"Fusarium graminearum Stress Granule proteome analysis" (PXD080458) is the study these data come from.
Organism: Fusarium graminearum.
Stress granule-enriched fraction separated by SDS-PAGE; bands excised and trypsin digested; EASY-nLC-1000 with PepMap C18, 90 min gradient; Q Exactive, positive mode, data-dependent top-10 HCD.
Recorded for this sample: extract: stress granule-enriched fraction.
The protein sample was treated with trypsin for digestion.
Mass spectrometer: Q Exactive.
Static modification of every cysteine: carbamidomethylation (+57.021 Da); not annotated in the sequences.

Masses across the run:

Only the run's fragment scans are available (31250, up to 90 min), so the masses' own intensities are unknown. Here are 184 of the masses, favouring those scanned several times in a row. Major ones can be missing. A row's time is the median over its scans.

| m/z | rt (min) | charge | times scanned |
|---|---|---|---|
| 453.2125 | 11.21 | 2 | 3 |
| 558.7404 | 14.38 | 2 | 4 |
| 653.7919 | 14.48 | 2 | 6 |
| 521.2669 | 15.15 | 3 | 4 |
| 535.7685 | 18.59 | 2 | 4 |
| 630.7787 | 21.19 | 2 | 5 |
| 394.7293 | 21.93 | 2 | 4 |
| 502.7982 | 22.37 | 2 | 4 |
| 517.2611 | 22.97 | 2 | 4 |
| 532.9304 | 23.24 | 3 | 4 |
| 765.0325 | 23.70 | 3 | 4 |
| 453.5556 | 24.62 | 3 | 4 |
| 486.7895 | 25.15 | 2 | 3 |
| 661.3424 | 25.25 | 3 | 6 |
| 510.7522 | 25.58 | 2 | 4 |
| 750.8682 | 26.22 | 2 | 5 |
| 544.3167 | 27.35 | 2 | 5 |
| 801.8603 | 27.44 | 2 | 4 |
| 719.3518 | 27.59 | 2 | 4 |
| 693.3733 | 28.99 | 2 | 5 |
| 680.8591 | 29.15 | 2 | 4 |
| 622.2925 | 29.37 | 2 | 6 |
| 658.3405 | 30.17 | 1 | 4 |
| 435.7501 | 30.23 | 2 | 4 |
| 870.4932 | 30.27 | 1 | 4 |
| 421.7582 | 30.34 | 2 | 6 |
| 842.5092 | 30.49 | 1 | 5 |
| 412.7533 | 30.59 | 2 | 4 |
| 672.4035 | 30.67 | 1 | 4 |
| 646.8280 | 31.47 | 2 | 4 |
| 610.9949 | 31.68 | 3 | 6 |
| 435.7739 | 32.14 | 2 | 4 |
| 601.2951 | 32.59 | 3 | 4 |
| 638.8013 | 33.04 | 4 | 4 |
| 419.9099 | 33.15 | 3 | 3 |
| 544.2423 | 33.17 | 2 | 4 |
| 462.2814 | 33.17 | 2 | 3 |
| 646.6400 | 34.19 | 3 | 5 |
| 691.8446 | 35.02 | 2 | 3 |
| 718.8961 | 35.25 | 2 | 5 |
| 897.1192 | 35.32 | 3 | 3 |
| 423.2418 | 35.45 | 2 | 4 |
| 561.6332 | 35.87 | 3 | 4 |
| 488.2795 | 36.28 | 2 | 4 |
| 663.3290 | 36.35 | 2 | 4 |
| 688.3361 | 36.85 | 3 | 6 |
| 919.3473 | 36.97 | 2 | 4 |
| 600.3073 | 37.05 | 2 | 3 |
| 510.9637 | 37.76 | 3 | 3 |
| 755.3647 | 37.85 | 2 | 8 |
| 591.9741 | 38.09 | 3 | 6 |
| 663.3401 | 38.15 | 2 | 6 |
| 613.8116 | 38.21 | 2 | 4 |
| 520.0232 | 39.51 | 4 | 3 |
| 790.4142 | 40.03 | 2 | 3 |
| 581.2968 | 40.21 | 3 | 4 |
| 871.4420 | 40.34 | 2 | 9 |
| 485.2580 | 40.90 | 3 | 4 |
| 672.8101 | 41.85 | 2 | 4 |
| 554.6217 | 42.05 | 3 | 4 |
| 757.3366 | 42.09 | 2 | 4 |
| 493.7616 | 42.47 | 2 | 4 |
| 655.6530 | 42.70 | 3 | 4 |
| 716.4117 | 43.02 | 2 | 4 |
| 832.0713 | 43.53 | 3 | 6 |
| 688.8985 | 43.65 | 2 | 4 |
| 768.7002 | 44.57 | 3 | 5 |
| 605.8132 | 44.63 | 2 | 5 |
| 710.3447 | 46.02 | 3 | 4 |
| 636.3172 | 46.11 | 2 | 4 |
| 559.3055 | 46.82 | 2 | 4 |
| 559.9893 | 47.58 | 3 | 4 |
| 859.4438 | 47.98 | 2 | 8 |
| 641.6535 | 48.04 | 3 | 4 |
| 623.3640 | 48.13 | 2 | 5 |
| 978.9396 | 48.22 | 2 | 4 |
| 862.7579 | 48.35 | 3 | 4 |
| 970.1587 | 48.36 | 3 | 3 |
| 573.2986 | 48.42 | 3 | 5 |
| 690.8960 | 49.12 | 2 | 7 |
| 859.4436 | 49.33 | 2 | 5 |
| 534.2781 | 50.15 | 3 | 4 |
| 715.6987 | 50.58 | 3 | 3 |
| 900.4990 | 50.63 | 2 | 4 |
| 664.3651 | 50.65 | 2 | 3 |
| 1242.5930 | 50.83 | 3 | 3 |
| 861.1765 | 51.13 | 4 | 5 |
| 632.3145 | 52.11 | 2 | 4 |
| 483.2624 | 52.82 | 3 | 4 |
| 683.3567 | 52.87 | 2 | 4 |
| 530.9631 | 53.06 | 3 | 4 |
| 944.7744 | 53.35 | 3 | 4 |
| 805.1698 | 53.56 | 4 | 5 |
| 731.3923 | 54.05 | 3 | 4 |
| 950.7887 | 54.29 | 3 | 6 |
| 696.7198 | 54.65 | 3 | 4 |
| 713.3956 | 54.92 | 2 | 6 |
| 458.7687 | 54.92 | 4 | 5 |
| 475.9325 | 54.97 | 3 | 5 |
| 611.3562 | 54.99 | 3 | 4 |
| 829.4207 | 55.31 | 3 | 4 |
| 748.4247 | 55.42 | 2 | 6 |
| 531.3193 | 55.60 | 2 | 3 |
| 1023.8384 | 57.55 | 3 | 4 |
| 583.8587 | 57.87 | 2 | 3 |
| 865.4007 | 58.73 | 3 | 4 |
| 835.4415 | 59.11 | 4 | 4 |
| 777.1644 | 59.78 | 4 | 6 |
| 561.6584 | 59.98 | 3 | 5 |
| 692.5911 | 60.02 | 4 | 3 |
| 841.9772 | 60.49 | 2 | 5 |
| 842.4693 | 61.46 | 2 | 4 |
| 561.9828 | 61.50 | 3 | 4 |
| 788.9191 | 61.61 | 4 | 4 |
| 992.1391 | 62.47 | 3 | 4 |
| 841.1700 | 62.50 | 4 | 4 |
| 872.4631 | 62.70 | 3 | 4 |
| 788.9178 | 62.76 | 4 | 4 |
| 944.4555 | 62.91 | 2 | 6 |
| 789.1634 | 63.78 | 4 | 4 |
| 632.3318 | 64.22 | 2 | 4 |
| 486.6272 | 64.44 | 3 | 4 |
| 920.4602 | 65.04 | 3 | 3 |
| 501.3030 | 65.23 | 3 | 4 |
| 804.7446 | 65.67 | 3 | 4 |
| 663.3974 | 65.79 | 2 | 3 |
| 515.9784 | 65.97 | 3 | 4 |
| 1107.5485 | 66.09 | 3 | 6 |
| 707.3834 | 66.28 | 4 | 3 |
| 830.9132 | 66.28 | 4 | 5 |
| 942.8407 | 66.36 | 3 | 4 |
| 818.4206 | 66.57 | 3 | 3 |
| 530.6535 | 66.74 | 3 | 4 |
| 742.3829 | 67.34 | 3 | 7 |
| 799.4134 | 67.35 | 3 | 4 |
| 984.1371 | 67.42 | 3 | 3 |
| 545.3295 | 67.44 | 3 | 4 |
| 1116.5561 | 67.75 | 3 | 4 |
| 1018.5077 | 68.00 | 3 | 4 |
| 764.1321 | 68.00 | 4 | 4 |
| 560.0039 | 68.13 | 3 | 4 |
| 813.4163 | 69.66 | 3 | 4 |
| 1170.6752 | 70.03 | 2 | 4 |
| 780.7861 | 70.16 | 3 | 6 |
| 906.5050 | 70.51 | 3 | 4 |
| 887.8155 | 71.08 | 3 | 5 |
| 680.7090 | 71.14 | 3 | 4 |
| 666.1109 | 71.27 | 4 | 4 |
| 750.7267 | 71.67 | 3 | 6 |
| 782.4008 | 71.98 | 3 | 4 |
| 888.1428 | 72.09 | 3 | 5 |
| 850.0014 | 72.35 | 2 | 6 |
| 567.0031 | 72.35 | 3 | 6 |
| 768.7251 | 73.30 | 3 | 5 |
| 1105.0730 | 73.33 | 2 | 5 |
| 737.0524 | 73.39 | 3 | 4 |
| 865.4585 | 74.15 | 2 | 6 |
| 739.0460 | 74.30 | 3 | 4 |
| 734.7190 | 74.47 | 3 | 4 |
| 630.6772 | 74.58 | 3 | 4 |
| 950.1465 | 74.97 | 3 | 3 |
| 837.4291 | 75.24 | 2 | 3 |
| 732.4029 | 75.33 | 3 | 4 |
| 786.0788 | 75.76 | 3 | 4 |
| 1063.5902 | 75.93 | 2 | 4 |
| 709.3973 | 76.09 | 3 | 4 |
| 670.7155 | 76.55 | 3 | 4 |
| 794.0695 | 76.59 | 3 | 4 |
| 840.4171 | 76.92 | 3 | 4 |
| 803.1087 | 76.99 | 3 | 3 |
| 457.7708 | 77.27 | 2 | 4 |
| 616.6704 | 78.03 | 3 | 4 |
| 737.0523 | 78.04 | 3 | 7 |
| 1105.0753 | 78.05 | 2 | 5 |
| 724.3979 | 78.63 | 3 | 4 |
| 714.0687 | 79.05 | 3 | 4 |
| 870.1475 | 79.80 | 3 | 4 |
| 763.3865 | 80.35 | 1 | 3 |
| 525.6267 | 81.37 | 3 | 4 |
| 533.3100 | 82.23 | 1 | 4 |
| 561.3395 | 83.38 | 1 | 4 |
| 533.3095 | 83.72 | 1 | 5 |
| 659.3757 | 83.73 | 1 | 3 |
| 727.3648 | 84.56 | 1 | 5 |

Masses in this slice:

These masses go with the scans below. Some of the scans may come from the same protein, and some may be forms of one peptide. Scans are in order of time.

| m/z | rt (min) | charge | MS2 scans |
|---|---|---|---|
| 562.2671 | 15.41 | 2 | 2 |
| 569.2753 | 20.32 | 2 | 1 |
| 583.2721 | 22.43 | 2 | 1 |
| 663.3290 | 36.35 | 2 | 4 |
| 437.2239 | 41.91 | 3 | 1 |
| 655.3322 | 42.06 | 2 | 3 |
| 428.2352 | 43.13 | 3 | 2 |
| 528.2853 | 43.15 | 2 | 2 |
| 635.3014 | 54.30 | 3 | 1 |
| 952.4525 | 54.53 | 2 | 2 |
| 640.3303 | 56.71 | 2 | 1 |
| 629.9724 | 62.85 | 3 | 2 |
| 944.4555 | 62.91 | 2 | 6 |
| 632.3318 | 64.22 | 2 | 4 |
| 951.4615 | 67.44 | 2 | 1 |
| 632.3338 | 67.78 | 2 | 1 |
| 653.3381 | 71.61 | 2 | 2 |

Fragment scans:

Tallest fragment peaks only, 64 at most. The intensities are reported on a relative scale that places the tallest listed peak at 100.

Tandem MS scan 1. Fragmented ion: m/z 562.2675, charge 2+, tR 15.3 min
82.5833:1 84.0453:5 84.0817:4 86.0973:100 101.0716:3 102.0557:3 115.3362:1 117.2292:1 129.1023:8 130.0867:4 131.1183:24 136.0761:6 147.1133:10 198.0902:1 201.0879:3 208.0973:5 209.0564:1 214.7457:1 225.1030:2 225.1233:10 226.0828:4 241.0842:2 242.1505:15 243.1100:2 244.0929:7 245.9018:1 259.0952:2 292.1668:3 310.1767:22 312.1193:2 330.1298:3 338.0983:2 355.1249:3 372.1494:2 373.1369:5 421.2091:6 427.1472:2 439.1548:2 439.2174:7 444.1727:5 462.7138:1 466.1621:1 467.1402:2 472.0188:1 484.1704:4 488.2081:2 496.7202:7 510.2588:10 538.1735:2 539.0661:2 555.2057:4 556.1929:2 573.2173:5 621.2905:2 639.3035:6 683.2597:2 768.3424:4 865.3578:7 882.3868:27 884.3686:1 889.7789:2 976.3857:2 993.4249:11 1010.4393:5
Ion assignments:
mz,ion
147.1133,y1 +K
310.1767,y2 +Y
439.2174,y3 +E
510.2588,y4 +A
639.3035,y5 +E
768.3424,y6 +E
882.3868,y7 +N
1010.4393,y8 +Q
242.1505,b2 +IQ
129.1023,y1-H2O
130.0867,y1-NH3
292.1668,y2-H2O
421.2091,y3-H2O
621.2905,y5-H2O
865.3578,y7-NH3
993.4249,y8-NH3
496.7202,y8-H2O++
225.1233,b2-NH3
201.0879,int. EA
226.0828,int. NE-H2O
241.0842,int. EE-H2O
243.1100,int. QN
244.0929,int. NE
259.0952,int. EE
312.1193,int. EEA-H2O
330.1298,int. EEA
355.1249,int. NEE-H2O
372.1494,int. QNE
373.1369,int. NEE
444.1727,int. NEEA
84.0453,Imm-E-H2O
84.0817,Imm-K-NH3
86.0973,Imm-L/I
101.0716,Imm-Q
102.0557,Imm-E
136.0761,Imm-Y
Likeliest peptide: IQNEEAEYK (0.99)
Source protein: 40S ribosomal protein S4 (FUG_LOCUS55317, A0A4E9D9E9, Gibberella zeae)

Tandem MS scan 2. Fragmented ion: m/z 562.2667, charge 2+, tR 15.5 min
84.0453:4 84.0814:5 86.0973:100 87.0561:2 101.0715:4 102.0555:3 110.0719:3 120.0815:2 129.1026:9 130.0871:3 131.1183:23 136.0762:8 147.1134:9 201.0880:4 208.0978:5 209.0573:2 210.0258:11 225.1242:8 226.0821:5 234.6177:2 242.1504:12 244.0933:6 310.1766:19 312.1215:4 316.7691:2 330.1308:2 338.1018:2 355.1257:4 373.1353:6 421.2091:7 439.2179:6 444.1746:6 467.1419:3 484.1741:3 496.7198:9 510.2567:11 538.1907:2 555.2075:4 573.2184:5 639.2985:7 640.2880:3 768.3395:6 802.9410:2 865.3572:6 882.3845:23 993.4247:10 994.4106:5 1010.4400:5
Same precursor as scan 1 and at about the same time. The peaks in common include scan 1's y1, y2, y3, y4, y5, y6, y7 and y8.
Ion assignments:
mz,ion
147.1134,y1 +K
310.1766,y2 +Y
439.2179,y3 +E
510.2567,y4 +A
639.2985,y5 +E
768.3395,y6 +E
882.3845,y7 +N
1010.4400,y8 +Q
242.1504,b2 +IQ
129.1026,y1-H2O
130.0871,y1-NH3
421.2091,y3-H2O
865.3572,y7-NH3
993.4247,y8-NH3
496.7198,y8-H2O++
225.1242,b2-NH3
201.0880,int. EA
226.0821,int. NE-H2O
244.0933,int. NE
312.1215,int. EEA-H2O
330.1308,int. EEA
355.1257,int. NEE-H2O
373.1353,int. NEE
444.1746,int. NEEA
84.0453,Imm-E-H2O
84.0814,Imm-K-NH3
86.0973,Imm-L/I
87.0561,Imm-N
101.0715,Imm-Q
102.0555,Imm-E
136.0762,Imm-Y
Likeliest peptide: IQNEEAEYK (0.99)
Source protein: 40S ribosomal protein S4 (FUG_LOCUS55317, A0A4E9D9E9, Gibberella zeae)

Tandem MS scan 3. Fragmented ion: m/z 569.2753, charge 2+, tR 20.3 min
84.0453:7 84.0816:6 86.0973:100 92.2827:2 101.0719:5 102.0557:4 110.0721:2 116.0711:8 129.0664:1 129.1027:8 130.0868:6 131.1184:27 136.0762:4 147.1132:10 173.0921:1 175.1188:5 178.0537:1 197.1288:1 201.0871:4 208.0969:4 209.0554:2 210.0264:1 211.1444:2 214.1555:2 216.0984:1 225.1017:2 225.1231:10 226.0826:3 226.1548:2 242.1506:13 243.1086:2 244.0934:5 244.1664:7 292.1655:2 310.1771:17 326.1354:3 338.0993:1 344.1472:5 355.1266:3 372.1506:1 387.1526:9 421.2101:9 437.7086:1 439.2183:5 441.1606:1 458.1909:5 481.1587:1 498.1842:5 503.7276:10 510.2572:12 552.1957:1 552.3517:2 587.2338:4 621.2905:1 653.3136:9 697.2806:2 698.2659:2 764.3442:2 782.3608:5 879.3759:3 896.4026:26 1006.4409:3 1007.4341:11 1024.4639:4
Relative to scan 1, this peptide measures about 14.02 Da heavier. Shared peaks include scan 1's b2, y1, y2, y3 and y4. Shifted by that mass: that scan's y5 to 653.3136, y6 to 782.3608, y7 to 896.4026, y8 to 1024.4639.
Ion assignments:
mz,ion
147.1132,y1 +K
310.1771,y2 +Y
439.2183,y3 +E
510.2572,y4 +A
653.3136,y5 +E(+14.02)
782.3608,y6 +E
896.4026,y7 +N
1024.4639,y8 +Q
242.1506,b2 +IQ
129.1027,y1-H2O
130.0868,y1-NH3
292.1655,y2-H2O
421.2101,y3-H2O
764.3442,y6-H2O
879.3759,y7-NH3
1006.4409,y8-H2O
1007.4341,y8-NH3
503.7276,y8-H2O++
225.1231,b2-NH3
214.1555,a2
173.0921,int. AE-CO
201.0871,int. AE
216.0984,int. NE-CO
226.0826,int. NE-H2O
243.1086,int. QN
244.0934,int. NE
326.1354,int. EE(+14.02)A-H2O
344.1472,int. EE(+14.02)A
372.1506,int. QNE
387.1526,int. NEE(+14.02)
458.1909,int. NEE(+14.02)A
84.0453,Imm-E-H2O
84.0816,Imm-K-NH3
86.0973,Imm-L/I
101.0719,Imm-Q
102.0557,Imm-E
136.0762,Imm-Y
Likeliest peptide: IQNEE(+14.02)AEYK (0.75); alternatively IQNE(+14.02)EAEYK (0.15)
The site of the modification is ambiguous.
Source protein: 40S ribosomal protein S4 (FUG_LOCUS55317, A0A4E9D9E9, Gibberella zeae)

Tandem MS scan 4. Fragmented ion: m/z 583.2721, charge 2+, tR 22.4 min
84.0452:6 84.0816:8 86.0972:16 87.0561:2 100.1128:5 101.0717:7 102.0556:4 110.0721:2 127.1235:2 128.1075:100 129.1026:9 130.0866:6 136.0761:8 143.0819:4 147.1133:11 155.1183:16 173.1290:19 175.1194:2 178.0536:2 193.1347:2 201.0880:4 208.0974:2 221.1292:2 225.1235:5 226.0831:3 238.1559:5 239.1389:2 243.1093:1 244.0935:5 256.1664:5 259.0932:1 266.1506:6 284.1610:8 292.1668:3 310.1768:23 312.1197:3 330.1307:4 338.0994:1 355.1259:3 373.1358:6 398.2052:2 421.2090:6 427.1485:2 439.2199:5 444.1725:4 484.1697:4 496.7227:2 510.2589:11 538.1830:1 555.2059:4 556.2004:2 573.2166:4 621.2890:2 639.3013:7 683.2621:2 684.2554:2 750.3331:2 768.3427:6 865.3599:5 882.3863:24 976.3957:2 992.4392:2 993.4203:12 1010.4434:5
Compared with scan 1, the neutral mass is about 42.01 Da heavier. Recurring here: that scan's y1, y2, y3, y4, y5, y6, y7 and y8. Shifted by that mass: scan 1's b2 to 284.1610.
Ion assignments:
mz,ion
147.1133,y1 +K
310.1768,y2 +Y
439.2199,y3 +E
510.2589,y4 +A
639.3013,y5 +E
768.3427,y6 +E
882.3863,y7 +N
1010.4434,y8 +Q
284.1610,b2 +(+42.01)-IQ
398.2052,b3 +N
129.1026,y1-H2O
130.0866,y1-NH3
292.1668,y2-H2O
421.2090,y3-H2O
621.2890,y5-H2O
750.3331,y6-H2O
865.3599,y7-NH3
992.4392,y8-H2O
993.4203,y8-NH3
496.7227,y8-H2O++
266.1506,b2-H2O
128.1075,a1
256.1664,a2
201.0880,int. EA
226.0831,int. NE-H2O
243.1093,int. QN
244.0935,int. NE
259.0932,int. EE
312.1197,int. EEA-H2O
330.1307,int. EEA
355.1259,int. NEE-H2O
373.1358,int. NEE
444.1725,int. NEEA
84.0452,Imm-E-H2O
84.0816,Imm-K-NH3
86.0972,Imm-L/I
87.0561,Imm-N
101.0717,Imm-Q
102.0556,Imm-E
136.0761,Imm-Y
Likeliest peptide: (+42.01)-IQNEEAEYK (0.90)
Source protein: 40S ribosomal protein S4 (FUG_LOCUS55317, A0A4E9D9E9, Gibberella zeae)

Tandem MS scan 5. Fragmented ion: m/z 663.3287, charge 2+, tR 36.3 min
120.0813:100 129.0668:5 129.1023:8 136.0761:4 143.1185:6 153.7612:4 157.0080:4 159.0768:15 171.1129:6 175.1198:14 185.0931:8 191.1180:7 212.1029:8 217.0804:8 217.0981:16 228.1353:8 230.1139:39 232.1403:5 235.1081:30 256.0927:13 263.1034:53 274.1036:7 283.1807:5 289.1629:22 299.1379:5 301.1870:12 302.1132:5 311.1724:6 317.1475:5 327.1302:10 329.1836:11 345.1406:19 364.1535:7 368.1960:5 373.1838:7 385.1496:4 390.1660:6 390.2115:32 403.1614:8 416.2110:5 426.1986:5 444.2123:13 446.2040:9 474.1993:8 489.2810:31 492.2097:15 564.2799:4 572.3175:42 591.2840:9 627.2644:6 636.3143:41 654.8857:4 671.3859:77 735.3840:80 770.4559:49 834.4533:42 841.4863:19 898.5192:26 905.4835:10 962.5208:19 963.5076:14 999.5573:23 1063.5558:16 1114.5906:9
Ion assignments:
mz,ion
175.1198,y1 +R
232.1403,y2 +G
289.1629,y3 +G
390.2115,y4 +T
489.2810,y5 +V
636.3143,y6 +M(+15.99)
735.3840,y7 +V
368.1960,y7++
834.4533,y8 +V
905.4835,y9 +A
962.5208,y10 +G
1063.5558,y11 +T
263.1034,b2 +FD
364.1535,b3 +T
492.2097,b5 +GA
591.2840,b6 +V
373.1838,y4-NH3
572.3175,y6-CH4SO
671.3859,y7-CH4SO
770.4559,y8-CH4SO
841.4863,y9-CH4SO
898.5192,y10-CH4SO
999.5573,y11-CH4SO
1114.5906,y12-CH4SO
403.1614,b4-H2O
474.1993,b5-H2O
235.1081,a2
129.0668,int. GA
143.1185,int. AV-CO
159.0768,int. TG
171.1129,int. AV
212.1029,int. TGA-H2O
228.1353,int. GAV
230.1139,int. TGA
256.0927,int. DTG-H2O
274.1036,int. DTG
329.1836,int. TGAV
345.1406,int. DTGA
120.0813,Imm-F
Likeliest peptide: FDTGAVVM(+15.99)VTGGR (0.99)
Source protein: 40S ribosomal protein S4 (FUG_LOCUS55317, A0A4E9D9E9, Gibberella zeae)

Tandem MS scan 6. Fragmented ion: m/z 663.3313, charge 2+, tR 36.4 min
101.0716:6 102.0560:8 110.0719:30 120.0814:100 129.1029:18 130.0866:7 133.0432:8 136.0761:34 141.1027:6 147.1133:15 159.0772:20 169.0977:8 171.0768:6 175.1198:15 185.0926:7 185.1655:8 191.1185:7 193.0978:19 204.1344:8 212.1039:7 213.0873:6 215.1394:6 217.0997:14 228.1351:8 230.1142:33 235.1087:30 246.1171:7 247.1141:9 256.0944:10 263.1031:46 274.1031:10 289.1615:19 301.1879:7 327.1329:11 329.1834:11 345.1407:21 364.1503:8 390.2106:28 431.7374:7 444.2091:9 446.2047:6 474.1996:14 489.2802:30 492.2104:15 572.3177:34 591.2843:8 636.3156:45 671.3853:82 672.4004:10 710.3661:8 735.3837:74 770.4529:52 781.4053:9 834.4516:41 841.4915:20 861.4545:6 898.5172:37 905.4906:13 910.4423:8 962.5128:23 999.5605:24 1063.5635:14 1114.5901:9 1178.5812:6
The same precursor as scan 5 and at about the same time. Shared peaks include scan 5's y4, y5, y6, y7, y8, y9, y10 and y11.
Ion assignments:
mz,ion
175.1198,y1 +R
289.1615,y3 +GG
390.2106,y4 +T
489.2802,y5 +V
636.3156,y6 +M(+15.99)
735.3837,y7 +V
834.4516,y8 +V
905.4906,y9 +A
962.5128,y10 +G
1063.5635,y11 +T
1178.5812,y12 +D
263.1031,b2 +FD
364.1503,b3 +T
492.2104,b5 +GA
591.2843,b6 +V
572.3177,y6-CH4SO
671.3853,y7-CH4SO
770.4529,y8-CH4SO
841.4915,y9-CH4SO
898.5172,y10-CH4SO
999.5605,y11-CH4SO
1114.5901,y12-CH4SO
474.1996,b5-H2O
235.1087,a2
159.0772,int. TG
212.1039,int. TGA-H2O
228.1351,int. GAV
230.1142,int. TGA
247.1141,int. VM(+15.99)
256.0944,int. DTG-H2O
274.1031,int. DTG
329.1834,int. TGAV
345.1407,int. DTGA
120.0814,Imm-F
Likeliest peptide: FDTGAVVM(+15.99)VTGGR (0.99)
Source protein: 40S ribosomal protein S4 (FUG_LOCUS55317, A0A4E9D9E9, Gibberella zeae)

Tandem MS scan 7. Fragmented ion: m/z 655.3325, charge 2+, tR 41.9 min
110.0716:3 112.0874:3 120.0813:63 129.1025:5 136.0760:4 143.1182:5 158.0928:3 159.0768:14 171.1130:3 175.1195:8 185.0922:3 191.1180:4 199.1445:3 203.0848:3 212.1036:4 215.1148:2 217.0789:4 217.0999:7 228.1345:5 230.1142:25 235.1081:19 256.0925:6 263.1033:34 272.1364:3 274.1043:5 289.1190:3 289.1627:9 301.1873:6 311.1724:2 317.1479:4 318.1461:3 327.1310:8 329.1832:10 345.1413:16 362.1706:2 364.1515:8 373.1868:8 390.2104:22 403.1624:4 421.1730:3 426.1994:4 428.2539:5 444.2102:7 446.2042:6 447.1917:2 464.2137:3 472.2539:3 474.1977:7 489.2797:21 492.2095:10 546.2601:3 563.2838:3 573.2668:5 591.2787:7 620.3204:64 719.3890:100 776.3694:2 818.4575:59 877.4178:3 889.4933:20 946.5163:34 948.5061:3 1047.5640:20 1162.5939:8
Against scan 5, the neutral mass is about 15.99 Da lighter. Recurring here: that scan's b2, b3, b5, b6, y1, y3, y4 and y5. Moved by the same mass: that scan's y6 to 620.3204, y7 to 719.3890, y8 to 818.4575, y9 to 889.4933, y10 to 946.5163.
Ion assignments:
mz,ion
175.1195,y1 +R
289.1627,y3 +GG
390.2104,y4 +T
489.2797,y5 +V
620.3204,y6 +M
719.3890,y7 +V
818.4575,y8 +V
889.4933,y9 +A
946.5163,y10 +G
1047.5640,y11 +T
1162.5939,y12 +D
263.1033,b2 +FD
364.1515,b3 +T
421.1730,b4 +G
492.2095,b5 +A
591.2787,b6 +V
158.0928,y1-NH3
215.1148,y2-NH3
272.1364,y3-NH3
373.1868,y4-NH3
472.2539,y5-NH3
403.1624,b4-H2O
474.1977,b5-H2O
573.2668,b6-H2O
235.1081,a2
464.2137,a5
563.2838,a6
143.1182,int. AV-CO
159.0768,int. TG
171.1130,int. AV
199.1445,int. VV
212.1036,int. TGA-H2O
228.1345,int. GAV
230.1142,int. TGA
256.0925,int. DTG-H2O
274.1043,int. DTG
329.1832,int. TGAV
345.1413,int. DTGA
112.0874,Imm-R-NH3
120.0813,Imm-F
Likeliest peptide: FDTGAVVMVTGGR (0.99)
Source protein: 40S ribosomal protein S4 (FUG_LOCUS55317, A0A4E9D9E9, Gibberella zeae)

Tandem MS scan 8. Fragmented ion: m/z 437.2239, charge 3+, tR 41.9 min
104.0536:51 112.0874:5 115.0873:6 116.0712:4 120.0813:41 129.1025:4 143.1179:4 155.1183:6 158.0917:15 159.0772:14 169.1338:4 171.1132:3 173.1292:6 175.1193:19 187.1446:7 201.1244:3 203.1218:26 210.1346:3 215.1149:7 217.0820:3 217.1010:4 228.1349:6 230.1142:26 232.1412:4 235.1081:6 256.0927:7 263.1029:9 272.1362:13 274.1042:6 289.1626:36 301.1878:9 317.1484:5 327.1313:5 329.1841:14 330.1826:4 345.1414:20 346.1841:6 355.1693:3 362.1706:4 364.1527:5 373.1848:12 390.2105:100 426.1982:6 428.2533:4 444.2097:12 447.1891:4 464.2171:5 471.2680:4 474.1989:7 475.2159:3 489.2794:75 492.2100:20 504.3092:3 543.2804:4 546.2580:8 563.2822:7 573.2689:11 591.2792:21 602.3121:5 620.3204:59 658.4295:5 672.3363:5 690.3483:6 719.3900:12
Same neutral mass as scan 7, at another charge and at about the same time. Shared peaks include that scan's b5, b6, y1, y3, y4, y5, y6 and y7.
Ion assignments:
mz,ion
175.1193,y1 +R
232.1412,y2 +G
289.1626,y3 +G
390.2105,y4 +T
489.2794,y5 +V
620.3204,y6 +M
719.3900,y7 +V
263.1029,b2 +FD
364.1527,b3 +T
492.2100,b5 +GA
591.2792,b6 +V
690.3483,b7 +V
158.0917,y1-NH3
215.1149,y2-NH3
272.1362,y3-NH3
373.1848,y4-NH3
471.2680,y5-H2O
602.3121,y6-H2O
474.1989,b5-H2O
573.2689,b6-H2O
672.3363,b7-H2O
235.1081,a2
464.2171,a5
563.2822,a6
143.1179,int. AV-CO
159.0772,int. TG
171.1132,int. AV
173.1292,int. VT-CO
201.1244,int. VT
217.0820,int. DT
228.1349,int. GAV
230.1142,int. TGA
256.0927,int. DTG-H2O
274.1042,int. DTG
329.1841,int. TGAV
330.1826,int. VVM
345.1414,int. DTGA
104.0536,Imm-M
112.0874,Imm-R-NH3
120.0813,Imm-F
Likeliest peptide: FDTGAVVMVTGGR (0.99)
Source protein: 40S ribosomal protein S4 (FUG_LOCUS55317, A0A4E9D9E9, Gibberella zeae)

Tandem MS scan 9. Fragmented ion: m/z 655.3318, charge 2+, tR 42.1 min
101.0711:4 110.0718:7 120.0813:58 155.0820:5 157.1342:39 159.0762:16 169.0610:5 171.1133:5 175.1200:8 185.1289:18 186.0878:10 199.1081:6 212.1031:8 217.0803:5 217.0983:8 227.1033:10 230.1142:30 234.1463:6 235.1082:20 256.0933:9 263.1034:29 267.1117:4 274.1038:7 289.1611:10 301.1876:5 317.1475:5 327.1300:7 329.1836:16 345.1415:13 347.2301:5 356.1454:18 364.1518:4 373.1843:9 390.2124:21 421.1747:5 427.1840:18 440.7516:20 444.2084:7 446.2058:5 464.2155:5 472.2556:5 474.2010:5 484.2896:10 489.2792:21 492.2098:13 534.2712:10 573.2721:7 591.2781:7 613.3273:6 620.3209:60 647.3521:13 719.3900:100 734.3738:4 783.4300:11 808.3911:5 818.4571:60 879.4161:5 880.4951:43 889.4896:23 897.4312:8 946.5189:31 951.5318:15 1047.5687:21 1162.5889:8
Same neutral mass as scan 8, at another charge and at about the same time. The peaks in common include scan 8's b5, b6, y1, y3, y4, y5, y6 and y7.
Ion assignments:
mz,ion
175.1200,y1 +R
289.1611,y3 +GG
390.2124,y4 +T
489.2792,y5 +V
620.3209,y6 +M
719.3900,y7 +V
818.4571,y8 +V
889.4896,y9 +A
946.5189,y10 +G
1047.5687,y11 +T
1162.5889,y12 +D
263.1034,b2 +FD
364.1518,b3 +T
421.1747,b4 +G
492.2098,b5 +A
591.2781,b6 +V
373.1843,y4-NH3
472.2556,y5-NH3
474.2010,b5-H2O
573.2721,b6-H2O
235.1082,a2
464.2155,a5
159.0762,int. TG
171.1133,int. AV
212.1031,int. TGA-H2O
230.1142,int. TGA
256.0933,int. DTG-H2O
274.1038,int. DTG
329.1836,int. TGAV
345.1415,int. DTGA
120.0813,Imm-F
Likeliest peptide: FDTGAVVMVTGGR (0.99)
Source protein: 40S ribosomal protein S4 (FUG_LOCUS55317, A0A4E9D9E9, Gibberella zeae)
Probably co-isolated: ALGQTPEEAIAPGIEHLSK (3+), giving b2 185.1289, y2 234.1463, y3 347.2301, y4 484.2896, y8 880.4951, b9 897.4312, y9 951.5318

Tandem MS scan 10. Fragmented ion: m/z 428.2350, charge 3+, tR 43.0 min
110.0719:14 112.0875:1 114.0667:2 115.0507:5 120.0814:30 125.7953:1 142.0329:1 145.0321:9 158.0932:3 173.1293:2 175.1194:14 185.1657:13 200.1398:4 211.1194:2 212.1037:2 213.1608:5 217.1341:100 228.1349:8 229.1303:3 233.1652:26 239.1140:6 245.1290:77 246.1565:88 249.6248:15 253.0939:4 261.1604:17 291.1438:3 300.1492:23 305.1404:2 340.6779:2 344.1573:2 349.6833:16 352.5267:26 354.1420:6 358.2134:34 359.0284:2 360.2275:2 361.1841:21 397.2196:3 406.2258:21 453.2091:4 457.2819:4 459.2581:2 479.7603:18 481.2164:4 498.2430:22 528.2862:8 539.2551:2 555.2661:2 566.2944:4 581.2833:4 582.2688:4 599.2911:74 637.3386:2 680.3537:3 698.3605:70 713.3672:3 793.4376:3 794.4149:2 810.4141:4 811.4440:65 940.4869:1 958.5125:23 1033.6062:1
Ion assignments:
mz,ion
175.1194,y1 +R
246.1565,y2 +A
361.1841,y3 +D
498.2430,y4 +H
249.6248,y4++
599.2911,y5 +T
300.1492,y5++
698.3605,y6 +V
349.6833,y6++
811.4440,y7 +L
406.2258,y7++
958.5125,y8 +F
479.7603,y8++
528.2862,y9++ +P
352.5267,y9+++
115.0507,b2 +GG
228.1349,b3 +I
158.0932,y1-NH3
229.1303,y2-NH3
344.1573,y3-NH3
481.2164,y4-NH3
581.2833,y5-H2O
582.2688,y5-NH3
291.1438,y5-H2O++
680.3537,y6-H2O
340.6779,y6-H2O++
793.4376,y7-H2O
794.4149,y7-NH3
397.2196,y7-H2O++
200.1398,a3
185.1657,int. LV-CO
211.1194,int. TH-CO
213.1608,int. LV
217.1341,int. PF-CO
233.1652,int. FL-CO
239.1140,int. TH
245.1290,int. PF
253.0939,int. HD
261.1604,int. FL
354.1420,int. THD
358.2134,int. IPF
360.2275,int. FLV
453.2091,int. VTHD
457.2819,int. PFLV
110.0719,Imm-H
112.0875,Imm-R-NH3
120.0814,Imm-F
Likeliest peptide: GGIPFLVTHDAR (0.99)
Source protein: 40S ribosomal protein S4 (FUG_LOCUS55317, A0A4E9D9E9, Gibberella zeae)

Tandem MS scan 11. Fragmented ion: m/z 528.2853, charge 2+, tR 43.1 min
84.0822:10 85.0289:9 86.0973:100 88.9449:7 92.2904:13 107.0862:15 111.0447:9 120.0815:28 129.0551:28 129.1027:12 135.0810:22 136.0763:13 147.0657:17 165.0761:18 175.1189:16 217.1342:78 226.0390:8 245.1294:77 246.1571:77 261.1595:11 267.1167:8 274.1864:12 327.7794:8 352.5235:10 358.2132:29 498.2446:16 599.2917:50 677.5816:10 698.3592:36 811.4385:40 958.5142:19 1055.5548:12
Compared with scan 10, this peptide measures about 227.13 Da lighter. The peaks in common include scan 10's y1, y2, y4, y5, y6, y7 and y8.
Ion assignments:
mz,ion
175.1189,y1 +R
246.1571,y2 +A
498.2446,y4 +HD
599.2917,y5 +T
698.3592,y6 +V
811.4385,y7 +L
958.5142,y8 +F
245.1294,b2 +PF
358.2132,b3 +L
217.1342,a2
261.1595,int. FL
86.0973,Imm-L/I
120.0815,Imm-F
Likeliest peptide: PFLVTHDAR (0.99)
Source protein: 40S ribosomal protein S4 (FUG_LOCUS55317, A0A4E9D9E9, Gibberella zeae)

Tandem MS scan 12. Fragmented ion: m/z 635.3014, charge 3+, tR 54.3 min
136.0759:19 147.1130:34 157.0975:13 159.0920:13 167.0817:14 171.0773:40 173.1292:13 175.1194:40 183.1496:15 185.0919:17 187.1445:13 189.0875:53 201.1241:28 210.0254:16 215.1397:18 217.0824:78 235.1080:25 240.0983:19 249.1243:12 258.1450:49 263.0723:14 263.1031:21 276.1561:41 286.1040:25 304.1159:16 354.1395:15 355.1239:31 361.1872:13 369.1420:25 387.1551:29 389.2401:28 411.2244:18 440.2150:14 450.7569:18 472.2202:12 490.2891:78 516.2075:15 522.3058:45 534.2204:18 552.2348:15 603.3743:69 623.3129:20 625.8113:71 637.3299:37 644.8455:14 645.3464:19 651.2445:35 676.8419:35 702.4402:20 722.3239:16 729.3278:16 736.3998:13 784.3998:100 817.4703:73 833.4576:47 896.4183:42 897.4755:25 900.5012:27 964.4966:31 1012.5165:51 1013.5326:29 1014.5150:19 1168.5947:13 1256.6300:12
Ion assignments:
mz,ion
147.1130,y1 +K
276.1561,y2 +E
389.2401,y3 +I
490.2891,y4 +T
603.3743,y5 +I
702.4402,y6 +V
817.4703,y7 +D
964.4966,y8 +M(+15.99)
1168.5947,y10 +GF
676.8419,y12++ +PS
217.0824,b2 +TD
304.1159,b3 +S
552.2348,b5 +TF
258.1450,y2-H2O
900.5012,y8-CH4SO
644.8455,y12-CH4SO++
286.1040,b3-H2O
387.1551,b4-H2O
534.2204,b5-H2O
189.0875,a2
651.2445,int. PSGFM(+15.99)D
645.3464,y12-CH4SO++ isotope
Likeliest peptide: TDSTFPSGFM(+15.99)DVITIEK (0.90)
Source protein: 40S ribosomal protein S4 (FUG_LOCUS55317, A0A4E9D9E9, Gibberella zeae)

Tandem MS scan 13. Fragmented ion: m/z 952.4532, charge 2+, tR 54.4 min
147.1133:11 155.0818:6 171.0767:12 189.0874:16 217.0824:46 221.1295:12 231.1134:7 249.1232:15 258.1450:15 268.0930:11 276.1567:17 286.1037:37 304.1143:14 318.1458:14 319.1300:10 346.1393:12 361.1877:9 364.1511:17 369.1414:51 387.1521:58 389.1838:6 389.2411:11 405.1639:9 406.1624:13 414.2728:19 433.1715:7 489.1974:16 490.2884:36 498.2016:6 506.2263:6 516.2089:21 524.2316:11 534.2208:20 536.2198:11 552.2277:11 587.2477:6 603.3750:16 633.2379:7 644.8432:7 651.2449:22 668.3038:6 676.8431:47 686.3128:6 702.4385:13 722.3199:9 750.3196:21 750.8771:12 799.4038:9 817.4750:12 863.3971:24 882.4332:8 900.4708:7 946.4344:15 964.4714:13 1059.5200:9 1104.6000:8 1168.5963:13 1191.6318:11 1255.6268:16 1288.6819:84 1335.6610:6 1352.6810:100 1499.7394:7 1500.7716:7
The same neutral mass as scan 12, at another charge and at about the same time. Recurring here: that scan's y2, y3, y4, y5, y6, y7, y10 and y12++.
Ion assignments:
mz,ion
147.1133,y1 +K
276.1567,y2 +E
389.2411,y3 +I
490.2884,y4 +T
603.3750,y5 +I
702.4385,y6 +V
817.4750,y7 +D
1168.5963,y10 +GFM(+15.99)
1255.6268,y11 +S
1352.6810,y12 +P
676.8431,y12++
1499.7394,y13 +F
217.0824,b2 +TD
304.1143,b3 +S
405.1639,b4 +T
552.2277,b5 +F
258.1450,y2-H2O
1104.6000,y10-CH4SO
1191.6318,y11-CH4SO
1288.6819,y12-CH4SO
1335.6610,y12-NH3
644.8432,y12-CH4SO++
286.1037,b3-H2O
387.1521,b4-H2O
534.2208,b5-H2O
189.0874,a2
221.1295,int. TF-CO
231.1134,int. TF-H2O
249.1232,int. TF
389.1838,int. FPSG
536.2198,int. PSGFM(+15.99)
651.2449,int. PSGFM(+15.99)D
Likeliest peptide: TDSTFPSGFM(+15.99)DVITIEK (0.99)
Source protein: 40S ribosomal protein S4 (FUG_LOCUS55317, A0A4E9D9E9, Gibberella zeae)

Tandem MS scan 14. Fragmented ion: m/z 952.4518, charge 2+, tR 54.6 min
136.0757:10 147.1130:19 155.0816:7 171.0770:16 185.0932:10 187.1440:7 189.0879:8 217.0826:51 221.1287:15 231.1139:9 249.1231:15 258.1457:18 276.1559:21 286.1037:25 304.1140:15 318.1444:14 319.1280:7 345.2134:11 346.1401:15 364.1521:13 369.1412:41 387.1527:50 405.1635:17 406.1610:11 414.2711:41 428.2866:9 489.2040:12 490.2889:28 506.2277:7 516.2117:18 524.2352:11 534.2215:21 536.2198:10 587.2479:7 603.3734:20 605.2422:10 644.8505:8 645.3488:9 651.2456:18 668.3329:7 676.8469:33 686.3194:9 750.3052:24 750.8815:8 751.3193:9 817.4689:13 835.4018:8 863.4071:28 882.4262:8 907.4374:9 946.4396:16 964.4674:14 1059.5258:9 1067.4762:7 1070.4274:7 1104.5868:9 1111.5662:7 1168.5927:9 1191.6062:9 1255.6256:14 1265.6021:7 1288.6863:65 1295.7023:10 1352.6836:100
Same precursor as scan 13 and at about the same time. Shared peaks include that scan's y2, y4, y5, y7, y10, y11, y12 and y12++.
Ion assignments:
mz,ion
147.1130,y1 +K
276.1559,y2 +E
490.2889,y4 +TI
603.3734,y5 +I
817.4689,y7 +DV
1111.5662,y9 +FM(+15.99)
1168.5927,y10 +G
1255.6256,y11 +S
1352.6836,y12 +P
676.8469,y12++
217.0826,b2 +TD
304.1140,b3 +S
405.1635,b4 +T
258.1457,y2-H2O
1288.6863,y12-CH4SO
668.3329,y12-NH3++
286.1037,b3-H2O
387.1527,b4-H2O
534.2215,b5-H2O
189.0879,a2
185.0932,int. PS
221.1287,int. TF-CO
231.1139,int. TF-H2O
249.1231,int. TF
536.2198,int. PSGFM(+15.99)
651.2456,int. PSGFM(+15.99)D
Likeliest peptide: TDSTFPSGFM(+15.99)DVITIEK (0.99)
Source protein: 40S ribosomal protein S4 (FUG_LOCUS55317, A0A4E9D9E9, Gibberella zeae)

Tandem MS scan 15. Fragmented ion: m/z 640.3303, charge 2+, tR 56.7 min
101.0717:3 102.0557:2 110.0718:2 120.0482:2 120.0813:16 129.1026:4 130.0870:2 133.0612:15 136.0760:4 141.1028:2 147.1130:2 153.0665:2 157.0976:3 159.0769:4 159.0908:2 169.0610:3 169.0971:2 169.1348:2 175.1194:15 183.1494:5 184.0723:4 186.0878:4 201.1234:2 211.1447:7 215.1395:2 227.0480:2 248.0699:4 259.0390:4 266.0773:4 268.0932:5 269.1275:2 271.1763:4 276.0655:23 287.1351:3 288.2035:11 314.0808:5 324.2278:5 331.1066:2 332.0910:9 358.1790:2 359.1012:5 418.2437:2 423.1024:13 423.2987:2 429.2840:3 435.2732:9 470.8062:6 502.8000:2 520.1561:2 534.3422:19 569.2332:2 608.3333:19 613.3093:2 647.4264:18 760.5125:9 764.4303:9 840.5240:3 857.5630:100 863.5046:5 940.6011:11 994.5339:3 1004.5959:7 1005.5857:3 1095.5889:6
Ion assignments:
mz,ion
175.1194,y1 +R
288.2035,y2 +I
435.2732,y3 +F
534.3422,y4 +V
647.4264,y5 +I
760.5125,y6 +L
857.5630,y7 +P
429.2840,y7++
1004.5959,y8 +M(+15.99)
502.8000,y8++
276.0655,b2 +DC
423.1024,b3 +M(+15.99)
520.1561,b4 +P
271.1763,y2-NH3
418.2437,y3-NH3
940.6011,y8-CH4SO
470.8062,y8-CH4SO++
359.1012,b3-CH4SO
248.0699,a2
608.3333,parent-CH4SO++
183.1494,int. PL-CO
211.1447,int. PL
324.2278,int. PLI
358.1790,int. M(+15.99)PL
423.2987,int. PLIV
120.0813,Imm-F
Likeliest peptide: DCM(+15.99)PLIVFIR (0.99)
Source protein: 40S ribosomal protein S4 (FUG_LOCUS55317, A0A4E9D9E9, Gibberella zeae)

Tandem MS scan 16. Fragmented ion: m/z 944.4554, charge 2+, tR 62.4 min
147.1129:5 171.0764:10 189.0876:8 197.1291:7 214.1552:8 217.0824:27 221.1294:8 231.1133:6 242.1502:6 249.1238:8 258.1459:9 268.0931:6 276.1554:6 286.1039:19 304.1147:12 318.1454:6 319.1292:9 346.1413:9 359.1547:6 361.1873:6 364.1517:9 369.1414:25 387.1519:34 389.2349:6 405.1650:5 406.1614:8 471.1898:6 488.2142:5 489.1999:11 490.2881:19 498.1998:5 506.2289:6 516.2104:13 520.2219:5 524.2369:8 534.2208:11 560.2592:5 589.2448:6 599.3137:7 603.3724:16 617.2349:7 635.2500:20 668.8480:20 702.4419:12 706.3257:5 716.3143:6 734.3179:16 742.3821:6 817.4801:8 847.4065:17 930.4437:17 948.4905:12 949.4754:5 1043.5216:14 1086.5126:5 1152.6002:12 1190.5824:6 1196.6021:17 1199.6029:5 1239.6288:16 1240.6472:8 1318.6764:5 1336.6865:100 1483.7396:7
Against scan 12, the neutral mass is about 15.99 Da lighter. The peaks in common include that scan's b3, y1, y2, y3, y4, y5, y6 and y7. Shifted by that mass, divided by the ion's charge: that scan's y10 to 1152.6002, y12++ to 668.8480.
Ion assignments:
mz,ion
147.1129,y1 +K
276.1554,y2 +E
389.2349,y3 +I
490.2881,y4 +T
603.3724,y5 +I
702.4419,y6 +V
817.4801,y7 +D
1152.6002,y10 +GFM
1239.6288,y11 +S
1336.6865,y12 +P
668.8480,y12++
1483.7396,y13 +F
742.3821,y13++
217.0824,b2 +TD
304.1147,b3 +S
405.1650,b4 +T
258.1459,y2-H2O
1318.6764,y12-H2O
286.1039,b3-H2O
387.1519,b4-H2O
534.2208,b5-H2O
189.0876,a2
221.1294,int. TF-CO
231.1133,int. TF-H2O
249.1238,int. TF
346.1413,int. MDV
520.2219,int. PSGFM
635.2500,int. PSGFMD
Likeliest peptide: TDSTFPSGFMDVITIEK (0.99)
Source protein: 40S ribosomal protein S4 (FUG_LOCUS55317, A0A4E9D9E9, Gibberella zeae)

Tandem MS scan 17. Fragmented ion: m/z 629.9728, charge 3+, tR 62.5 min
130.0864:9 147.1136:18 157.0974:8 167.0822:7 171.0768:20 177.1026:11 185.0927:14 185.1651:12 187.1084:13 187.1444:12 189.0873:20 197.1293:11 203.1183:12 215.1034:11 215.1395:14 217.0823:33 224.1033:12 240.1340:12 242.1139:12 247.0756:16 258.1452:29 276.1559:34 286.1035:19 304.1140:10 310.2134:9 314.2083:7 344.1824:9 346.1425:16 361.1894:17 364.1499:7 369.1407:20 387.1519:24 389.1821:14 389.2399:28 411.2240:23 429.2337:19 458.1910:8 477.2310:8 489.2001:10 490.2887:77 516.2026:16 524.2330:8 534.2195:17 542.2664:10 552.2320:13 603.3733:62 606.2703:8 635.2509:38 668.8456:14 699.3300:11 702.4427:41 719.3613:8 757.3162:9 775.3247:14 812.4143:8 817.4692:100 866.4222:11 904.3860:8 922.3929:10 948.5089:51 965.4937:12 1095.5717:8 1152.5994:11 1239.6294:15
The same neutral mass as scan 16, at another charge and at about the same time. Shared peaks include scan 16's y3, y4, y5, y6, y7, y10, y11 and y12++.
Ion assignments:
mz,ion
147.1136,y1 +K
276.1559,y2 +E
389.2399,y3 +I
490.2887,y4 +T
603.3733,y5 +I
702.4427,y6 +V
817.4692,y7 +D
948.5089,y8 +M
1095.5717,y9 +F
1152.5994,y10 +G
1239.6294,y11 +S
668.8456,y12++ +P
217.0823,b2 +TD
304.1140,b3 +S
552.2320,b5 +TF
130.0864,y1-NH3
258.1452,y2-H2O
286.1035,b3-H2O
387.1519,b4-H2O
534.2195,b5-H2O
775.3247,b8-H2O
922.3929,b9-H2O
189.0873,a2
524.2330,a5
157.0974,int. PS-CO
167.0822,int. PS-H2O
185.0927,int. PS
187.1084,int. DV-CO
187.1444,int. IT-CO
197.1293,int. IT-H2O
215.1034,int. DV
215.1395,int. IT
224.1033,int. PSG-H2O
242.1139,int. PSG
247.0756,int. MD
314.2083,int. VIT
344.1824,int. TIE
346.1425,int. MDV
389.1821,int. FPSG
429.2337,int. DVIT
635.2509,int. PSGFMD
Likeliest peptide: TDSTFPSGFMDVITIEK (0.99)
Source protein: 40S ribosomal protein S4 (FUG_LOCUS55317, A0A4E9D9E9, Gibberella zeae)

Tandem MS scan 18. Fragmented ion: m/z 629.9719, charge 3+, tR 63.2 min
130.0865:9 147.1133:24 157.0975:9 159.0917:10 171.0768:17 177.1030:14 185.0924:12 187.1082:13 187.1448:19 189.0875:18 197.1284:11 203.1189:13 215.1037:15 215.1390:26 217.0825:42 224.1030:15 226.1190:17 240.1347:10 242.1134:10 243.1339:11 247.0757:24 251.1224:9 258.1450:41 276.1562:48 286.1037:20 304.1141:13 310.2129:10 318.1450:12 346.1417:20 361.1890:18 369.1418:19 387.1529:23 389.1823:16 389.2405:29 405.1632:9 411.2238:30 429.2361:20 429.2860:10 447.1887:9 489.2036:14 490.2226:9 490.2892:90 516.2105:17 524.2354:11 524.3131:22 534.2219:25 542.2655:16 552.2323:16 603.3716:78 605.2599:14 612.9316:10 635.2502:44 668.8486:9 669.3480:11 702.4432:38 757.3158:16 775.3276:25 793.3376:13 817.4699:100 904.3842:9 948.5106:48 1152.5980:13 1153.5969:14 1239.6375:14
Same neutral mass as scan 16, in a different charge state. Shared peaks include scan 16's y3, y4, y5, y6, y7, y10, y11 and y12++.
Ion assignments:
mz,ion
147.1133,y1 +K
276.1562,y2 +E
389.2405,y3 +I
490.2892,y4 +T
603.3716,y5 +I
702.4432,y6 +V
817.4699,y7 +D
948.5106,y8 +M
1152.5980,y10 +GF
1239.6375,y11 +S
668.8486,y12++ +P
217.0825,b2 +TD
304.1141,b3 +S
405.1632,b4 +T
552.2323,b5 +F
793.3376,b8 +PSG
130.0865,y1-NH3
258.1450,y2-H2O
286.1037,b3-H2O
387.1529,b4-H2O
534.2219,b5-H2O
775.3276,b8-H2O
189.0875,a2
524.2354,a5
157.0975,int. PS-CO
185.0924,int. PS
187.1082,int. DV-CO
187.1448,int. IT-CO
197.1284,int. IT-H2O
215.1037,int. DV
215.1390,int. IT
224.1030,int. PSG-H2O
242.1134,int. PSG
243.1339,int. IE
247.0757,int. MD
346.1417,int. MDV
389.1823,int. FPSG
429.2361,int. DVIT
635.2502,int. PSGFMD
669.3480,y12++ isotope
1153.5969,y10 isotope
Likeliest peptide: TDSTFPSGFMDVITIEK (0.99)
Source protein: 40S ribosomal protein S4 (FUG_LOCUS55317, A0A4E9D9E9, Gibberella zeae)

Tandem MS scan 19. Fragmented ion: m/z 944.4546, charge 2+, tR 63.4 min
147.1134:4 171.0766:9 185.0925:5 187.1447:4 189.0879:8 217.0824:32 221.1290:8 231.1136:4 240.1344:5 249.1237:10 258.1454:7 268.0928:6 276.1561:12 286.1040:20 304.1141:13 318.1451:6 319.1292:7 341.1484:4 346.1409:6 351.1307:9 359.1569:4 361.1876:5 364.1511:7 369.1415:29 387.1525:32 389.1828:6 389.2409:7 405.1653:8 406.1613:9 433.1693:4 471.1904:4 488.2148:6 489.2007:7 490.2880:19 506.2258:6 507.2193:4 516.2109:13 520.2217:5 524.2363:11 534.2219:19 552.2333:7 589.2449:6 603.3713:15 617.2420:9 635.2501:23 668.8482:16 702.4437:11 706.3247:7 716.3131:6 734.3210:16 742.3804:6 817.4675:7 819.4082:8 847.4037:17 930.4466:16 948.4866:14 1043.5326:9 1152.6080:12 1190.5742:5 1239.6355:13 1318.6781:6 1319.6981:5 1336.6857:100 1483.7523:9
Same neutral mass as scan 18, in a different charge state and at about the same time. Shared peaks include scan 18's y3, y4, y5, y6, y7, y10, y11 and y12++.
Ion assignments:
mz,ion
147.1134,y1 +K
276.1561,y2 +E
389.2409,y3 +I
490.2880,y4 +T
603.3713,y5 +I
702.4437,y6 +V
817.4675,y7 +D
1152.6080,y10 +GFM
1239.6355,y11 +S
1336.6857,y12 +P
668.8482,y12++
1483.7523,y13 +F
742.3804,y13++
217.0824,b2 +TD
304.1141,b3 +S
405.1653,b4 +T
552.2333,b5 +F
258.1454,y2-H2O
1318.6781,y12-H2O
286.1040,b3-H2O
387.1525,b4-H2O
534.2219,b5-H2O
189.0879,a2
524.2363,a5
185.0925,int. PS
221.1290,int. TF-CO
231.1136,int. TF-H2O
249.1237,int. TF
389.1828,int. FPSG
520.2217,int. PSGFM
635.2501,int. PSGFMD
Likeliest peptide: TDSTFPSGFMDVITIEK (0.99)
Source protein: 40S ribosomal protein S4 (FUG_LOCUS55317, A0A4E9D9E9, Gibberella zeae)

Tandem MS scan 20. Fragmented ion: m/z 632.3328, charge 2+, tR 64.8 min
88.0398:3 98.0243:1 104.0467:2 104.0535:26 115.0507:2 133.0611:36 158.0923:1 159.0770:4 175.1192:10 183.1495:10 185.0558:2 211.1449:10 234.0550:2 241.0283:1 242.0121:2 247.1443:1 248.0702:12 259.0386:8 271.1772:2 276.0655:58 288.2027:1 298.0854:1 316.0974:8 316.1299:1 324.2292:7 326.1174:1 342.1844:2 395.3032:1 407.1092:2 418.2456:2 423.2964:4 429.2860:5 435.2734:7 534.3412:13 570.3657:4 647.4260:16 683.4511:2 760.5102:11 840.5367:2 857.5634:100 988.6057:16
Compared with scan 15, the neutral mass is about 15.99 Da lighter. The peaks in common include scan 15's y1, y2, y3, y4, y5, y6, y7 and y7++. Moved by the same mass: that scan's b3 to 407.1092, y8 to 988.6057.
Ion assignments:
mz,ion
175.1192,y1 +R
288.2027,y2 +I
435.2734,y3 +F
534.3412,y4 +V
647.4260,y5 +I
760.5102,y6 +L
857.5634,y7 +P
429.2860,y7++
988.6057,y8 +M
276.0655,b2 +DC
407.1092,b3 +M
158.0923,y1-NH3
271.1772,y2-NH3
418.2456,y3-NH3
840.5367,y7-NH3
88.0398,a1
248.0702,a2
183.1495,int. PL-CO
211.1449,int. PL
247.1443,int. VF
324.2292,int. PLI
342.1844,int. MPL
423.2964,int. PLIV
570.3657,int. PLIVF
683.4511,int. PLIVFI
104.0535,Imm-M
Likeliest peptide: DCMPLIVFIR (0.99)
Source protein: 40S ribosomal protein S4 (FUG_LOCUS55317, A0A4E9D9E9, Gibberella zeae)

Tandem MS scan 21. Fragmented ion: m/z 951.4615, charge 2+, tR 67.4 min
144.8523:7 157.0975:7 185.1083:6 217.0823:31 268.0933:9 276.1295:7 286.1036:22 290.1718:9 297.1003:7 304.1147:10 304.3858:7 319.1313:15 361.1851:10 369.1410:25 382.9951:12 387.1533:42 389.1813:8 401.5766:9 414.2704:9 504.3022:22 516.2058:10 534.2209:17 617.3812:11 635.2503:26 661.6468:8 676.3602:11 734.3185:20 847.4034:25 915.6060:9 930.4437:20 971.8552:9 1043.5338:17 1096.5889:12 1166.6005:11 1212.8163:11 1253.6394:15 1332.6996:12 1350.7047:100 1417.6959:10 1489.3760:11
Compared with scan 17, the neutral mass is about 14.01 Da heavier. The peaks in common include that scan's b2 and b3. Moved by the same mass: that scan's y2 to 290.1718, y4 to 504.3022, y5 to 617.3812, y10 to 1166.6005, y11 to 1253.6394.
Ion assignments:
mz,ion
290.1718,y2 +E(+14.02)K
504.3022,y4 +TI
617.3812,y5 +I
1166.6005,y10
1253.6394,y11 +S
1350.7047,y12 +P
217.0823,b2 +TD
304.1147,b3 +S
1332.6996,y12-H2O
286.1036,b3-H2O
387.1533,b4-H2O
534.2209,b5-H2O
389.1813,int. FPSG
635.2503,int. PSGFMD
Likeliest peptide: TDSTFPSGFMDVITIE(+14.02)K (0.90)
Source protein: 40S ribosomal protein S4 (FUG_LOCUS55317, A0A4E9D9E9, Gibberella zeae)

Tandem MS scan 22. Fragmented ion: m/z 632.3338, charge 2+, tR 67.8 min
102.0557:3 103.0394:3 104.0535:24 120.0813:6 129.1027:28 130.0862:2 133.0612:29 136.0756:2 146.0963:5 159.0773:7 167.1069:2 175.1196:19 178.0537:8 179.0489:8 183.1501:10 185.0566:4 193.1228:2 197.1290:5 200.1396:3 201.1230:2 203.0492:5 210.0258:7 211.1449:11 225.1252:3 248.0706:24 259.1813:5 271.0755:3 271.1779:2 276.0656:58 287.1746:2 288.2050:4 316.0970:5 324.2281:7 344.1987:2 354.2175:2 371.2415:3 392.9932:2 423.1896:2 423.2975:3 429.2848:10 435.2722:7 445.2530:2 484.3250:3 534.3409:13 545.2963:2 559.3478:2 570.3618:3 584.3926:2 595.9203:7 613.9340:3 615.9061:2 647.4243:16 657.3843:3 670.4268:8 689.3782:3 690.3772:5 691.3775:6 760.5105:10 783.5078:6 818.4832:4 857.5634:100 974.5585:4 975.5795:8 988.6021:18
The same precursor as scan 20, but 3 min later. The peaks in common include that scan's y2, y3, y4, y5, y6, y7, y7++ and y8.
Ion assignments:
mz,ion
175.1196,y1 +R
288.2050,y2 +I
435.2722,y3 +F
534.3409,y4 +V
647.4243,y5 +I
760.5105,y6 +L
857.5634,y7 +P
429.2848,y7++
988.6021,y8 +M
276.0656,b2 +DC
271.1779,y2-NH3
248.0706,a2
183.1501,int. PL-CO
211.1449,int. PL
324.2281,int. PLI
423.2975,int. PLIV
104.0535,Imm-M
120.0813,Imm-F
Likeliest peptide: DCMPLIVFIR (0.99)
Source protein: 40S ribosomal protein S4 (FUG_LOCUS55317, A0A4E9D9E9, Gibberella zeae)

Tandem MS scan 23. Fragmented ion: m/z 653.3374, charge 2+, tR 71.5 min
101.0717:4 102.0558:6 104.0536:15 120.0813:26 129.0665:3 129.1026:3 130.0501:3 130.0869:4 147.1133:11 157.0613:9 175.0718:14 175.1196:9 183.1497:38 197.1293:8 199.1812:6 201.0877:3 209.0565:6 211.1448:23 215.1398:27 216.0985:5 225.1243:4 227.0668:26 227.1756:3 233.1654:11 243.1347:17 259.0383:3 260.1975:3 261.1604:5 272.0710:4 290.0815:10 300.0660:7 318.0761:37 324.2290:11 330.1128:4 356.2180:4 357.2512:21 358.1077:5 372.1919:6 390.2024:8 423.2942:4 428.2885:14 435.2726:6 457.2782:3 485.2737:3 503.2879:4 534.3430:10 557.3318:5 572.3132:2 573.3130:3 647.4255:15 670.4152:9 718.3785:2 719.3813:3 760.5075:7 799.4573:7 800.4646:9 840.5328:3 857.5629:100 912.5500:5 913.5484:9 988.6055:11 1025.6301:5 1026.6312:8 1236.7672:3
Against scan 22, this peptide measures about 42.01 Da heavier. The peaks in common include scan 22's y1, y3, y4, y5, y6, y7 and y8. Shifted by that mass: that scan's b2 to 318.0761.
Ion assignments:
mz,ion
175.1196,y1 +R
435.2726,y3 +FI
534.3430,y4 +V
647.4255,y5 +I
760.5075,y6 +L
857.5629,y7 +P
988.6055,y8 +M
318.0761,b2 +(+42.01)-DC
840.5328,y7-NH3
300.0660,b2-H2O
130.0501,a1
290.0815,a2
324.2290,int. PLI
423.2942,int. PLIV
104.0536,Imm-M
120.0813,Imm-F
Likeliest peptide: (+42.01)-DCMPLIVFIR (0.85)
Source protein: 40S ribosomal protein S4 (FUG_LOCUS55317, A0A4E9D9E9, Gibberella zeae)

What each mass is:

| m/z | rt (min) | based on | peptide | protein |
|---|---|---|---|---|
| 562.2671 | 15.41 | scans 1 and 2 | IQNEEAEYK | 40S ribosomal protein S4 (A0A4E9D9E9) |
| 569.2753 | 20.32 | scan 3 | IQNEE(+14.02)AEYK (site uncertain) | 40S ribosomal protein S4 (A0A4E9D9E9) |
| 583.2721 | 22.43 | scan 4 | (+42.01)-IQNEEAEYK | 40S ribosomal protein S4 (A0A4E9D9E9) |
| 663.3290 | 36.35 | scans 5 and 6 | FDTGAVVM(+15.99)VTGGR | 40S ribosomal protein S4 (A0A4E9D9E9) |
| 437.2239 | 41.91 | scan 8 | FDTGAVVMVTGGR | 40S ribosomal protein S4 (A0A4E9D9E9) |
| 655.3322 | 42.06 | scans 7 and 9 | FDTGAVVMVTGGR | 40S ribosomal protein S4 (A0A4E9D9E9) |
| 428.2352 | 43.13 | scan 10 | GGIPFLVTHDAR | 40S ribosomal protein S4 (A0A4E9D9E9) |
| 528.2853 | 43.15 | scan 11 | PFLVTHDAR | 40S ribosomal protein S4 (A0A4E9D9E9) |
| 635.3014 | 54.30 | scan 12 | TDSTFPSGFM(+15.99)DVITIEK | 40S ribosomal protein S4 (A0A4E9D9E9) |
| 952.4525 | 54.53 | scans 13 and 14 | TDSTFPSGFM(+15.99)DVITIEK | 40S ribosomal protein S4 (A0A4E9D9E9) |
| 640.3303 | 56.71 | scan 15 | DCM(+15.99)PLIVFIR | 40S ribosomal protein S4 (A0A4E9D9E9) |
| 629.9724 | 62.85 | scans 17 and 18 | TDSTFPSGFMDVITIEK | 40S ribosomal protein S4 (A0A4E9D9E9) |
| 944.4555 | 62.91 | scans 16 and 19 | TDSTFPSGFMDVITIEK | 40S ribosomal protein S4 (A0A4E9D9E9) |
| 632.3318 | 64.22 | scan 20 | DCMPLIVFIR | 40S ribosomal protein S4 (A0A4E9D9E9) |
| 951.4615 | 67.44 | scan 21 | TDSTFPSGFMDVITIE(+14.02)K | 40S ribosomal protein S4 (A0A4E9D9E9) |
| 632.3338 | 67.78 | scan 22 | DCMPLIVFIR | 40S ribosomal protein S4 (A0A4E9D9E9) |
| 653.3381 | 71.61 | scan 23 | (+42.01)-DCMPLIVFIR | 40S ribosomal protein S4 (A0A4E9D9E9) |

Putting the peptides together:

- Scans 1, 2, 3, 4, 5, 6, 7, 8, 9, 10, 11, 12, 13, 14, 15, 16, 17, 18, 19, 20, 21, 22 and 23: 6 peptides of 40S ribosomal protein S4 (FUG_LOCUS55317, A0A4E9D9E9, Gibberella zeae). These scans cover residues 680-689, 718-734, 754-762, 774-785 and 815-827 of its 901 residues.